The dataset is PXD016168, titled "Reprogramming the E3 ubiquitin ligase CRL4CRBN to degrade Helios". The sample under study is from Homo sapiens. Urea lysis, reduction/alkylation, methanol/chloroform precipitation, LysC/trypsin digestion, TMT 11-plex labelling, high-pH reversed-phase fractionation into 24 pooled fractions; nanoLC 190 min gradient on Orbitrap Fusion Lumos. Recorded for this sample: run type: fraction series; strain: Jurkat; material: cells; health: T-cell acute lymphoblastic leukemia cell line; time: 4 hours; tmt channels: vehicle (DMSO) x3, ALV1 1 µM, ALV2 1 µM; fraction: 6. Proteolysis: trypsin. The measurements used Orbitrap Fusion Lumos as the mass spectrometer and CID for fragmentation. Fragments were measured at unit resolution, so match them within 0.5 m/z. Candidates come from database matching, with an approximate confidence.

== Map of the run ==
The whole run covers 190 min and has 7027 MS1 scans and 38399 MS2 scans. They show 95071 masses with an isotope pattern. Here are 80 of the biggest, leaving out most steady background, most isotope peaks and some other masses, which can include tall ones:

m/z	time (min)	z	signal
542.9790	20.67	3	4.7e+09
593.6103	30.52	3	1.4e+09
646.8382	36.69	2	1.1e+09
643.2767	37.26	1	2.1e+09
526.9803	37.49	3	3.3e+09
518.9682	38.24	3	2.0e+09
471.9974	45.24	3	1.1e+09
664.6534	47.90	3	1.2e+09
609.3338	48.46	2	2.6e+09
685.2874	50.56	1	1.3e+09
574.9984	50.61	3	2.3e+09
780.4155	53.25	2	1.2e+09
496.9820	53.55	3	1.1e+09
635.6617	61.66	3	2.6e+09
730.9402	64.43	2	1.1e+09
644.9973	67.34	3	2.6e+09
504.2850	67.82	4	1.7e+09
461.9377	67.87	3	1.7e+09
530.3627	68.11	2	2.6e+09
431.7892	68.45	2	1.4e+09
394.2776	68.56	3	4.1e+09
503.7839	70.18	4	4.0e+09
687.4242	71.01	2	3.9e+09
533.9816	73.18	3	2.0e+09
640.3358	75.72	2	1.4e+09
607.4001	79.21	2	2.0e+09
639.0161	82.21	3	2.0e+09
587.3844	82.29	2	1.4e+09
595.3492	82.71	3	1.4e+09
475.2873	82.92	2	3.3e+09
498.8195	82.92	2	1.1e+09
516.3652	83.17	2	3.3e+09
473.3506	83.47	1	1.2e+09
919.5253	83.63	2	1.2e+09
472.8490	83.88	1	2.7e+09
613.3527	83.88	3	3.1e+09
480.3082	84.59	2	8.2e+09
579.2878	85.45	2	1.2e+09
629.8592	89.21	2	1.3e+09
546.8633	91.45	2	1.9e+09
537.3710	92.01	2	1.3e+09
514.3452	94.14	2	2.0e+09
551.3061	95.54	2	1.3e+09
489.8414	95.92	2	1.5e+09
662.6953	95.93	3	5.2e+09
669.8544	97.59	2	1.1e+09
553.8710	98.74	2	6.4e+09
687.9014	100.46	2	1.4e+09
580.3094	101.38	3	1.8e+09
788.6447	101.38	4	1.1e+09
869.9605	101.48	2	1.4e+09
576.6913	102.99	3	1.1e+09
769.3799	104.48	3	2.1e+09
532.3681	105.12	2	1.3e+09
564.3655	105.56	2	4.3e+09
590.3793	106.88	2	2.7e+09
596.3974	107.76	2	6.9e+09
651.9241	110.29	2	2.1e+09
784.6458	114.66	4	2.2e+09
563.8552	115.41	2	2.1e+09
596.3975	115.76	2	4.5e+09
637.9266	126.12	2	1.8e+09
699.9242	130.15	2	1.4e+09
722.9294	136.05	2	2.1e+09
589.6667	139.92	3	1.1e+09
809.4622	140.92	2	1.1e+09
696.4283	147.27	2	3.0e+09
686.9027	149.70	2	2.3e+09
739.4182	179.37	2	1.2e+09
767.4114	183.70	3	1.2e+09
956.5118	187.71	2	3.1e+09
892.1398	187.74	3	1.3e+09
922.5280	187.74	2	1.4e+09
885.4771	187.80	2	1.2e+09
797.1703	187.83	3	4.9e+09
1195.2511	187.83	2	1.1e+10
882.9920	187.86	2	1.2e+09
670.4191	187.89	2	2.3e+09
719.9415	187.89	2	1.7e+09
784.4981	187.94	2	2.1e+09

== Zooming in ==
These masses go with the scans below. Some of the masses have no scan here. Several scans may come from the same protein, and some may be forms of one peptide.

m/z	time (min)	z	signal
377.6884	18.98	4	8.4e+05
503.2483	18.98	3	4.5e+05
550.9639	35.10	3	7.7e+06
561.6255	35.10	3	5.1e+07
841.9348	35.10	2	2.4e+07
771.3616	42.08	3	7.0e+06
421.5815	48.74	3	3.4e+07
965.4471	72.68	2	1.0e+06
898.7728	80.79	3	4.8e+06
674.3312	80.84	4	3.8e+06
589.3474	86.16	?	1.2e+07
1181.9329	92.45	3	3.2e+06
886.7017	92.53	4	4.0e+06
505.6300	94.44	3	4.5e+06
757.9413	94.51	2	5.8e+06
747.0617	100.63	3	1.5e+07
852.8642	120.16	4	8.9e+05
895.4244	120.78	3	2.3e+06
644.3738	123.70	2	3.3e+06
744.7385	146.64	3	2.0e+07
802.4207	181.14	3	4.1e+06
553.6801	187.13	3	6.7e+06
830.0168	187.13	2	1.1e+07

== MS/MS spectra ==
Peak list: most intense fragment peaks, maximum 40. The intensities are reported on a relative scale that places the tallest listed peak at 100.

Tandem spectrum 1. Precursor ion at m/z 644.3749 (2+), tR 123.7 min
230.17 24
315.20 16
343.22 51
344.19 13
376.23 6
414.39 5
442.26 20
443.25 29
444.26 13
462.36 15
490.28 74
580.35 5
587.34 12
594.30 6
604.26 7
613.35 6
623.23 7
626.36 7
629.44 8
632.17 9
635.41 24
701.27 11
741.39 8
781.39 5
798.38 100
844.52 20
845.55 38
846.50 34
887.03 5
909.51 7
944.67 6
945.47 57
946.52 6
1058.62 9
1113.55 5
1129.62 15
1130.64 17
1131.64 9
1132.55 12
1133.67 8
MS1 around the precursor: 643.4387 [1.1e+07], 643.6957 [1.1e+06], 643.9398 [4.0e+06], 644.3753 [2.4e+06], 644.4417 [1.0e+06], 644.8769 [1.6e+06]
Best hit: (tmt)-LFPPGPAGFR [99%]
Protein: Zinc finger protein 318 (ZNF318, Q5VUA4)
Fragment ions: 798.38 y8 | 490.28 b2 | 945.47 y9 | 343.22 b1 | 635.41 parent-H2O++ | 315.20 a1 | 462.36 a2 | 587.34 b3 | 701.27 y7 | 741.39 b5 | 604.26 y6 | 909.51 b7 | 946.52 y9 13C | 781.39 y8-NH3 | 1113.55 b9

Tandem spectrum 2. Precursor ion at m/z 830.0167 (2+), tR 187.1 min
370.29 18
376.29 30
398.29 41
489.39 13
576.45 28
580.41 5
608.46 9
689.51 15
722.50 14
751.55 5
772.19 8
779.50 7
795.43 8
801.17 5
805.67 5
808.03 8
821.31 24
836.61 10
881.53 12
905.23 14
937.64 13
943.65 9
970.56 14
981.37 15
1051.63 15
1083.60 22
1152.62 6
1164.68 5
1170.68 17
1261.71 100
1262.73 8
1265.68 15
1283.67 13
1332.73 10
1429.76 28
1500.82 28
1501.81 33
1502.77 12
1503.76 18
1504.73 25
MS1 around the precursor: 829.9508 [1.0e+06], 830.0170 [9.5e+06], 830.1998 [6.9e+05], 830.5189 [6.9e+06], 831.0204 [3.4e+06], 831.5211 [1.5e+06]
Best hit: (tmt)-PAPLNTFLSIK(tmt) [99%]
Protein: Zinc finger protein 318 (ZNF318, Q5VUA4)
Fragment ions: 1261.71 y9 | 398.29 b2 | 376.29 y1 | 576.45 y3 | 821.31 parent-H2O++ | 1083.60 b8 | 370.29 a2 | 1170.68 b9 | 1051.63 y7 | 689.51 y4 | 1265.68 b10-H2O | 970.56 b7 | 722.50 b5 | 937.64 y6 | 489.39 y2 | 1283.67 b10 | 1332.73 y10 | 836.61 y5 | 608.46 b4 | 1262.73 y9 13C | 1152.62 b9-H2O | 580.41 a4 | 1164.68 y8 | 805.67 b6-H2O

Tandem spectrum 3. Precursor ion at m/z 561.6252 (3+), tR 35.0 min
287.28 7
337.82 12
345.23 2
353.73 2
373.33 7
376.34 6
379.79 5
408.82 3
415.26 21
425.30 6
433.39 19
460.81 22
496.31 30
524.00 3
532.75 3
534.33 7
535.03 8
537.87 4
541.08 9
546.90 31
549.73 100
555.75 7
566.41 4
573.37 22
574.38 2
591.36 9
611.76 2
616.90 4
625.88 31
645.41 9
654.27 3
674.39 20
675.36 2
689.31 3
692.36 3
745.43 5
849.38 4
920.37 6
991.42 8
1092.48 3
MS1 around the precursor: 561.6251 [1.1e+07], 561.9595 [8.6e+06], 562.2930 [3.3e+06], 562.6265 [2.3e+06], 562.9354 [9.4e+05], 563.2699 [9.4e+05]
Best hit: (tmt)-DIC(cam)AC(cam)AATGTGK(tmt) [99%]
Protein: Probable ATP-dependent RNA helicase DDX27 (DDX27, Q96GQ7)
Fragment ions: 625.88 b10++ | 546.90 b8++ | 496.31 b7++ | 460.81 b6++ | 573.37 y4-H2O | 415.26 y2-H2O | 674.39 y5-H2O | 433.39 y2 | 591.36 y4 | 645.41 b11-H2O++ | 991.42 b7 | 373.33 y6-H2O++ | 534.33 y3 | 920.37 b6 | 376.34 y1 | 745.43 y6-H2O | 616.90 b10-H2O++ | 537.87 b8-H2O++ | 849.38 b5 | 566.41 b9-H2O++ | 689.31 b4 | 408.82 y7-H2O++ | 692.36 y5 | 654.27 b11++ | 1092.48 b8 | 345.23 b1 | 574.38 y4-H2O 13C

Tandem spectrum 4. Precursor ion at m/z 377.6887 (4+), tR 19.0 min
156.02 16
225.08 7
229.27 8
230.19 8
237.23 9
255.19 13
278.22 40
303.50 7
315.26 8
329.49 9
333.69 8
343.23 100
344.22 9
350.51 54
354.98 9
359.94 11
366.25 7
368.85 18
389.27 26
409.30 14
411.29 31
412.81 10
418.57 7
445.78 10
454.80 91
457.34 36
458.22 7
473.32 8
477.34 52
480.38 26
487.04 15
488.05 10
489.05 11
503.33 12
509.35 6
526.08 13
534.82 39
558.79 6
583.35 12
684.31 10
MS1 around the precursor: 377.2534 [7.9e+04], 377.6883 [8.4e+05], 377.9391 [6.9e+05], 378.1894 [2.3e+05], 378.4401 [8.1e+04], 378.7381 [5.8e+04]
Best hit: (tmt)-LPC(cam)SHEYHVH [99%]
Protein: E3 ubiquitin-protein ligase RLIM (RLIM, Q9NVW2)
Fragment ions: 343.23 b1 | 454.80 y7++ | 477.34 b6++ | 278.22 y4++ | 534.82 y8++ | 411.29 y6++ | 389.27 y9+++ | 156.02 y1 | 255.19 y2 | 583.35 y9++ | 684.31 y5 | 412.81 b5++ | 315.26 a1 | 303.50 y7+++ | 558.79 b7++

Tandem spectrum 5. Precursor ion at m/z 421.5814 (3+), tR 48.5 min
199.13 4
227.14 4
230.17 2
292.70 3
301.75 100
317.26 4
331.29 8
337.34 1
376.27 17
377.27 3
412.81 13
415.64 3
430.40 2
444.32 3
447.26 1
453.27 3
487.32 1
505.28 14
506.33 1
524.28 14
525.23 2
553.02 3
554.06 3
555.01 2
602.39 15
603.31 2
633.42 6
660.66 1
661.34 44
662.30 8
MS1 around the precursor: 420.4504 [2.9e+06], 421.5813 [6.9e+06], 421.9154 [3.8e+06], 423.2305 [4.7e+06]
Best hit: no reliable match

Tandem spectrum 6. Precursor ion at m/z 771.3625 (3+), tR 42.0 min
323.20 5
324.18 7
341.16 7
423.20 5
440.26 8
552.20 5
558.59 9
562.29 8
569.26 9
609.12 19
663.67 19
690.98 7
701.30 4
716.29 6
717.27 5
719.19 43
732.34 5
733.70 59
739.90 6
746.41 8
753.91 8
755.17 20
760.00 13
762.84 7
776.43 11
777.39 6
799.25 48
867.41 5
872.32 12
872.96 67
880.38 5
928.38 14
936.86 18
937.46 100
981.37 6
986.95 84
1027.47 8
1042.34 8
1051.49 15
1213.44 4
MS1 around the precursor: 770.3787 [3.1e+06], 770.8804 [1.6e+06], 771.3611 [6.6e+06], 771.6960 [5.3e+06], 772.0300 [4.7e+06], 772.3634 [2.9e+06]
Best hit: NPEVEFC(cam)GYTTTHPSESK(tmt) [99%]
Protein: DNA-directed RNA polymerases I and III subunit RPAC2 (POLR1D, P0DPB6)
Fragment ions: 986.95 y15++ | 733.70 y17+++ | 799.25 y12++ | 719.19 y11++ | 609.12 y9++ | 936.86 y14++ | 1051.49 y16++ | 928.38 y14-H2O++ or y14-NH3++ | 760.00 b13-H2O++ | 872.32 y13++ | 776.43 y5 | 569.26 b5 | 558.59 y8++ | 440.26 b4 | 341.16 b3 | 324.18 b3-NH3 | 777.39 y5 13C | 716.29 b6 | 323.20 b3-H2O | 423.20 b4-NH3 | 552.20 b5-NH3 | 701.30 y16+++

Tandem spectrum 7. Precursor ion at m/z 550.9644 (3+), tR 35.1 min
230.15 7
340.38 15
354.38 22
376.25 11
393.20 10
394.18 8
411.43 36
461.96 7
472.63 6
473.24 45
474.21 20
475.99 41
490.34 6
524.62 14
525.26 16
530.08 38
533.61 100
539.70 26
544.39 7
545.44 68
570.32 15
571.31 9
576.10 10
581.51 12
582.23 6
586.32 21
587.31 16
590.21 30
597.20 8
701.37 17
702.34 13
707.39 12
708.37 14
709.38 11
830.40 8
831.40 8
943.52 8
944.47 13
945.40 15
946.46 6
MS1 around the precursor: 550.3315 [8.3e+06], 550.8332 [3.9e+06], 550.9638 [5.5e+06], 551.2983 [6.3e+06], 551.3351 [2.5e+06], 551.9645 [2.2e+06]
Best hit: (tmt)-LLGGHNEDLPSNR [99%]
Protein: BUD13 homolog (BUD13, Q9BRD0)
Fragment ions: 533.61 b8++ | 473.24 y4 | 475.99 b7++ | 411.43 b6++ | 590.21 b9++ | 354.38 b5++ | 586.32 y5 | 701.37 y6 | 944.47 y8 | 707.39 b5 | 376.25 y3 | 830.40 y7 | 472.63 y8++

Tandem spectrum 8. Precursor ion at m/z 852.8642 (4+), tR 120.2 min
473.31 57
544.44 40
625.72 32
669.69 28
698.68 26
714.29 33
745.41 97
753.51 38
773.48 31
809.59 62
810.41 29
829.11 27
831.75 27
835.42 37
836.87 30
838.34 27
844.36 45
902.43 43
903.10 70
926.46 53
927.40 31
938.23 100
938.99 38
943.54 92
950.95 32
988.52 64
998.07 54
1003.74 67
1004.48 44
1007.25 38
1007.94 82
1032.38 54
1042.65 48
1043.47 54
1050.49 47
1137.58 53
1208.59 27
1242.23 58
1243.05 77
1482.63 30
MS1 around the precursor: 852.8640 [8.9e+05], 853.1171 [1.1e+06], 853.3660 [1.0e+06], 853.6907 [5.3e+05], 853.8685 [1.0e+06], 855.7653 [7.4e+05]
Best hit: (tmt)-IEHTYTGGVDSDLGEAMSDC(cam)DPDGPLMC(cam)H [90%]
Protein: 116 kDa U5 small nuclear ribonucleoprotein component (EFTUD2, Q15029)
Fragment ions: 938.23 b16++ | 1003.74 b17++ | 809.59 b13++ | 1242.23 b21++ | 926.46 y8 | 902.43 b15++ | 714.29 y6 | 927.40 y8 13C | 829.11 b14-H2O++ or y7 | 838.34 b14++

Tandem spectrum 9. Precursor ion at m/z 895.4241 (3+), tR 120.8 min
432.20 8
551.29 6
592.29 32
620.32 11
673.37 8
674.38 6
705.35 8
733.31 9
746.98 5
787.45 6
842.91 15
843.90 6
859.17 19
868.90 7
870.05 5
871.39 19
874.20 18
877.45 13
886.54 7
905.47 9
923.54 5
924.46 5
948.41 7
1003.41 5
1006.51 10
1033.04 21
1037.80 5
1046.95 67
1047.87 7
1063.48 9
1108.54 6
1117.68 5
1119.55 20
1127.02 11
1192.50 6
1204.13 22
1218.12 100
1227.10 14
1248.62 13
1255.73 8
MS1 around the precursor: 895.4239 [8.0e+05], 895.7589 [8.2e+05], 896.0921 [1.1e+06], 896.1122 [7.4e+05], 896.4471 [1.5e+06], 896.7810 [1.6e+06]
Best hit: (tmt)-VLGENYTLEDEEDS(fo)QIC(cam)TVGR [80%]
Protein: 116 kDa U5 small nuclear ribonucleoprotein component (EFTUD2, Q15029), if the peptide is right
Fragment ions: 1218.12 b19-H2O++ | 1046.95 b16++ | 592.29 y5 | 1119.55 b8 | 1227.10 b19++ | 1248.62 b9 | 877.45 a6 | 1127.02 b17++ | 1006.51 b7 | 905.47 b6 | 1063.48 y9 | 673.37 b10-H2O++ | 705.35 y6 | 1255.73 b20++ | 432.20 y4 | 948.41 y8 | 868.90 b13++ | 1192.50 y10 | 746.98 b11++

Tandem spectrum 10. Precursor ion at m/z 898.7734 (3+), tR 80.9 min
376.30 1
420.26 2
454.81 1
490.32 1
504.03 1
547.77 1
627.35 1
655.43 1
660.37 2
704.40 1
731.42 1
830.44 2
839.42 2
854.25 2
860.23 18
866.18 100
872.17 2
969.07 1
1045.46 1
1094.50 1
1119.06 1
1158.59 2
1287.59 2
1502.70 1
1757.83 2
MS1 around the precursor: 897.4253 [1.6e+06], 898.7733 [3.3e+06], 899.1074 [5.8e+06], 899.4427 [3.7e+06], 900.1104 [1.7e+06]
Best hit: (tmt)-LDSDAVNTIESQSVS(ph)PDHNK(tmt) [95%]
Protein: tRNA dimethylallyltransferase (TRIT1, Q9H3H1)
Fragment ions: 866.18 parent-H3PO4+++ | 1287.59 b10 | 1757.83 b15-H3PO4 | 839.42 y5 | 830.44 b6 | 1158.59 b9 | 627.35 y3 | 490.32 y2 | 1094.50 y8-H3PO4 | 376.30 y1 | 1502.70 b12

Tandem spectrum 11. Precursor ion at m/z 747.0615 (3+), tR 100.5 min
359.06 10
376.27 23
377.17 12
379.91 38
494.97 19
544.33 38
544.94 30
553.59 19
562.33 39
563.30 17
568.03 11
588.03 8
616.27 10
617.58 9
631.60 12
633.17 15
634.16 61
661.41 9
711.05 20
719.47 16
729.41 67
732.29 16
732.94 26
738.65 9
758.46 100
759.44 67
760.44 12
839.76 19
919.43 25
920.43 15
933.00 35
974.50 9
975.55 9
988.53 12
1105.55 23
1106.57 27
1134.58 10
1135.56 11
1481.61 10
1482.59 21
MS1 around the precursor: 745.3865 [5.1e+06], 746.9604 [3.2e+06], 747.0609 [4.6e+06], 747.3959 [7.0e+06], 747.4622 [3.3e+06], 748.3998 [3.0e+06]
Best hit: (tmt)-TVSSSEVSVC(cam)SEPVWK(tmt) [99%]
Protein: Phosphatidylinositol 4,5-bisphosphate 3-kinase catalytic subunit delta isoform (PIK3CD, O00329)
Fragment ions: 758.46 y4 | 562.33 y2 | 544.33 y2-H2O or b9-H2O++ | 379.91 y4++ | 919.43 b7 | 376.27 y1 | 1105.55 b9 | 839.76 b14++ | 494.97 b8-H2O++ | 553.59 b9++ | 563.30 y2 13C | 732.29 b12-H2O++ | 633.17 b10++ | 920.43 b7 13C | 988.53 b8-H2O | 568.03 y7++ | 1481.61 b12 | 1134.58 y7 | 974.50 y6 | 617.58 y8++ | 661.41 y3

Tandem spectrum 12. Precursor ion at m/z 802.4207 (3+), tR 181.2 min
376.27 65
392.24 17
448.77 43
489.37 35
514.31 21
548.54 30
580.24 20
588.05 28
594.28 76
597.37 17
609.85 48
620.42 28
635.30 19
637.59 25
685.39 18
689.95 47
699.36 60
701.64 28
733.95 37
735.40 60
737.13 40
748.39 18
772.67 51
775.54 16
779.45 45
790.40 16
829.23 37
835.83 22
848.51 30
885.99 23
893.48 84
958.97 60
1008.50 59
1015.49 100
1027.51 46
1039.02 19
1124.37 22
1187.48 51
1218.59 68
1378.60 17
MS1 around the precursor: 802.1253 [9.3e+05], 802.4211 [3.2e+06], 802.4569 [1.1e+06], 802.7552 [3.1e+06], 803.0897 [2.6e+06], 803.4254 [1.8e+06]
Best hit: (tmt)-SLHSELMC(cam)PIC(cam)LDMLK(tmt) [99%]
Protein: E3 ubiquitin-protein ligase RING2 (RNF2, Q99496) (or a close relative)
Fragment ions: 1015.49 b15++ | 893.48 b13++ | 594.28 b8++ | 1218.59 y8 | 376.27 y1 | 735.40 y4 | 958.97 b14++ | 699.36 b10++ | 1008.50 y6 | 1187.48 b8 | 609.85 y8++ | 689.95 y9++ | 1027.51 b7 | 779.45 b11++ | 448.77 b6++ | 489.37 y2 | 848.51 y5 | 620.42 y3 | 835.83 b12++ | 514.31 b7++ | 392.24 b5++ | 1378.60 y9

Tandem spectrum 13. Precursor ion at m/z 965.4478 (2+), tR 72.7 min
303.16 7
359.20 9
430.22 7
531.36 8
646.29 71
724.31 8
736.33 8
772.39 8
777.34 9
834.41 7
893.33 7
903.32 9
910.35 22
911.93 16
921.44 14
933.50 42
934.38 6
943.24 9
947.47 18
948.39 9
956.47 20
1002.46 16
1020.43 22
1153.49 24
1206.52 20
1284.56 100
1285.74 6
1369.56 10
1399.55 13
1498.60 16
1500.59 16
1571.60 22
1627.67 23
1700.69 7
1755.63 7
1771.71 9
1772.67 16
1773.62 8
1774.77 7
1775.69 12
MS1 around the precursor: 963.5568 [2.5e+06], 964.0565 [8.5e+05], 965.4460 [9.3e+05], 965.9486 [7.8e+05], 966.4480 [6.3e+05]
Best hit: (tmt)-EATDMGSVWYEEQR [99%]
Protein: Uncharacterized protein KIAA1958 (KIAA1958, Q8N8K9)
Fragment ions: 1284.56 y10 | 646.29 b4 | 1153.49 y9 | 1627.67 b12 | 1020.43 b8 | 1571.60 y13 | 910.35 y6 | 956.47 parent-H2O++ | 1206.52 b9 | 1500.59 y12 | 1498.60 b11 | 1002.46 b8-H2O | 921.44 b7 | 1399.55 y11 | 1369.56 b10 | 777.34 b5 | 359.20 b1 | 903.32 b7-H2O | 531.36 b3 | 724.31 y5 | 1755.63 b13 | 430.22 b2 | 303.16 y2 | 834.41 b6 | 1285.74 y10 13C

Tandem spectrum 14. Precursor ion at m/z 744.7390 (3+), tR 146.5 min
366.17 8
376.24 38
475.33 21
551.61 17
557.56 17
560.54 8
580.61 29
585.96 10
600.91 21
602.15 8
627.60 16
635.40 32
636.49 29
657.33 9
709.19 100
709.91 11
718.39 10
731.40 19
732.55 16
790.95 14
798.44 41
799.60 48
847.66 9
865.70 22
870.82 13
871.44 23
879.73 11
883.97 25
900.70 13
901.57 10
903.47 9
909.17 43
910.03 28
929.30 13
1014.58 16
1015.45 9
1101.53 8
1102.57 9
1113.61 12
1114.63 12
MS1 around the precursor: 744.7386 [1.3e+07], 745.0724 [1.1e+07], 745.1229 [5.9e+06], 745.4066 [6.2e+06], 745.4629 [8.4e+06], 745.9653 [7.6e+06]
Best hit: (tmt)-ISSITPADVGTYYC(cam)VK(tmt) [99%]
Protein: Signal-regulatory protein gamma (SIRPG, Q9P1W8)
Fragment ions: 709.19 b12-H2O++ | 799.60 b13++ | 798.44 y4 | 376.24 y1 | 635.40 y3 | 475.33 y2 | 600.91 y8-H2O++ | 731.40 b5 | 557.56 b9++ | 1014.58 b8 | 1113.61 b9 | 879.73 b14++ | 718.39 b12++ | 585.96 b10++ | 1102.57 y7-NH3 | 1015.45 b8 13C | 1101.53 y7-H2O | 560.54 y7++ | 366.17 b5++

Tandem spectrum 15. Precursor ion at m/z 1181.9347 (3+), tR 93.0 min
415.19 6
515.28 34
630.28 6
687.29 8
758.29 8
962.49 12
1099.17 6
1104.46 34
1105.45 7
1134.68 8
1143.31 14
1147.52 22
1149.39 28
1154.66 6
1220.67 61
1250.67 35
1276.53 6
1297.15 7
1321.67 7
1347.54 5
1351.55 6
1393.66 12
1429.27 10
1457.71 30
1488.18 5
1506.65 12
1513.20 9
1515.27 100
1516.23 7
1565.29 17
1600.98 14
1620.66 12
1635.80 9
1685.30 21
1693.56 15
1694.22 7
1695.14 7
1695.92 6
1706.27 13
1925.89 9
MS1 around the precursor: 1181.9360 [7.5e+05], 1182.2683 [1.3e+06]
Best hit: (tmt)-NASQGAGSSDTAASGESTGSGQRPPTIVLDLQVR [90%]
Protein: E3 ubiquitin-protein ligase RLIM (RLIM, Q9NVW2)
Fragment ions: 1515.27 b30++ | 1220.67 y24++ | 1250.67 y11 | 1104.46 b10 | 515.28 y4 | 1457.71 y30++ or b29++ | 1147.52 b23++ | 1685.30 b33++ | 1565.29 y32++ | 1600.98 y33++ | 1506.65 b30-NH3++ or b30-H2O++ | 1620.66 b16 | 1393.66 y28++ | 962.49 y18++ | 1429.27 y29++ | 1513.20 y31-NH3++ or y31-H2O++ | 1635.80 b32++ | 1134.68 y22++ | 687.29 b5 | 758.29 b6 | 1321.67 y26++ | 1105.45 b10 13C | 415.19 b2 | 1351.55 b27++ | 1099.17 y21++ | 1276.53 b12 | 1347.54 b13

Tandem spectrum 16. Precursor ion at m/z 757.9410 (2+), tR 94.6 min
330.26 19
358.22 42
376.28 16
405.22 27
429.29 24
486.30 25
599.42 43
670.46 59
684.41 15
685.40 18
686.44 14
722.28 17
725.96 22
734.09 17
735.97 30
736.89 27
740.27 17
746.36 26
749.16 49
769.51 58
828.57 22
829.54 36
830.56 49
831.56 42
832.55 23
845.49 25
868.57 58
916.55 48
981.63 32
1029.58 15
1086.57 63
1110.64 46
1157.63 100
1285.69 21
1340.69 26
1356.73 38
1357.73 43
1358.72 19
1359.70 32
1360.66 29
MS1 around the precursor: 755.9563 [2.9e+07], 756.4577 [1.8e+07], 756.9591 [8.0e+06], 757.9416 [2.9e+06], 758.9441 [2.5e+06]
Best hit: (tmt)-QAGLAVVLETER [99%]
Protein: Zinc finger protein 318 (ZNF318, Q5VUA4)
Fragment ions: 1157.63 y11 | 1086.57 y10 | 670.46 b5 | 769.51 b6 | 868.57 b7 | 749.16 parent-H2O++ | 916.55 y8 | 1110.64 b9 | 599.42 b4 | 358.22 b1 | 981.63 b8 | 405.22 y3 | 1340.69 b11 | 746.36 y6 | 486.30 b3 | 845.49 y7 | 429.29 b2 | 330.26 a1 | 1029.58 y9

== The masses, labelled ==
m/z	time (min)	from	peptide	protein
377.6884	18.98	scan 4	(tmt)-LPC(cam)SHEYHVH	RLIM
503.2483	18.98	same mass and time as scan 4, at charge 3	(tmt)-LPC(cam)SHEYHVH	RLIM
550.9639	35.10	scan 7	(tmt)-LLGGHNEDLPSNR	BUD13
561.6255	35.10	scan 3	(tmt)-DIC(cam)AC(cam)AATGTGK(tmt)	DDX27
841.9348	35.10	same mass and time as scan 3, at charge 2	(tmt)-DIC(cam)AC(cam)AATGTGK(tmt)	DDX27
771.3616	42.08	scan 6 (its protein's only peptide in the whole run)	NPEVEFC(cam)GYTTTHPSESK(tmt)	POLR1D (rests on one peptide)
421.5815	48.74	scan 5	unknown	-
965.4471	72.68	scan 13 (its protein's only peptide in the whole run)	(tmt)-EATDMGSVWYEEQR	KIAA1958 (rests on one peptide)
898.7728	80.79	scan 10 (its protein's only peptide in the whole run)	(tmt)-LDSDAVNTIESQSVS(ph)PDHNK(tmt)	TRIT1 (rests on one peptide)
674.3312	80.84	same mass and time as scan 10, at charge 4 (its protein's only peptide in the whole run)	(tmt)-LDSDAVNTIESQSVS(ph)PDHNK(tmt)	TRIT1 (rests on one peptide)
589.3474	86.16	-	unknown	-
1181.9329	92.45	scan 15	(tmt)-NASQGAGSSDTAASGESTGSGQRPPTIVLDLQVR	RLIM
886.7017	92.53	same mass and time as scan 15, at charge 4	(tmt)-NASQGAGSSDTAASGESTGSGQRPPTIVLDLQVR	RLIM
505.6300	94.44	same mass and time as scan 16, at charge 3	(tmt)-QAGLAVVLETER	ZNF318
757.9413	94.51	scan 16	(tmt)-QAGLAVVLETER	ZNF318
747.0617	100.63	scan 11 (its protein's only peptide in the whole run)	(tmt)-TVSSSEVSVC(cam)SEPVWK(tmt)	PIK3CD (rests on one peptide)
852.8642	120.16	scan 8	(tmt)-IEHTYTGGVDSDLGEAMSDC(cam)DPDGPLMC(cam)H	EFTUD2
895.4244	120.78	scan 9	(tmt)-VLGENYTLEDEEDS(fo)QIC(cam)TVGR (uncertain)	EFTUD2, if the peptide is right
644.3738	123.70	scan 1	(tmt)-LFPPGPAGFR	ZNF318
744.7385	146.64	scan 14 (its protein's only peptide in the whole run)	(tmt)-ISSITPADVGTYYC(cam)VK(tmt)	SIRPG (rests on one peptide)
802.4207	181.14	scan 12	(tmt)-SLHSELMC(cam)PIC(cam)LDMLK(tmt)	RNF2 (or a close relative)
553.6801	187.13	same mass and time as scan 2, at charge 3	(tmt)-PAPLNTFLSIK(tmt)	ZNF318
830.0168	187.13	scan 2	(tmt)-PAPLNTFLSIK(tmt)	ZNF318

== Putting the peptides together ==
- Scans 1, 2 and 16: 3 peptides of Zinc finger protein 318 (ZNF318, Q5VUA4). These scans cover residues 98-107, 1183-1194 and 1370-1380 of its 2279 residues.
- Scans 4 and 15: 2 peptides of E3 ubiquitin-protein ligase RLIM (RLIM, Q9NVW2). These scans cover residues 293-326 and 586-595 of its 624 residues.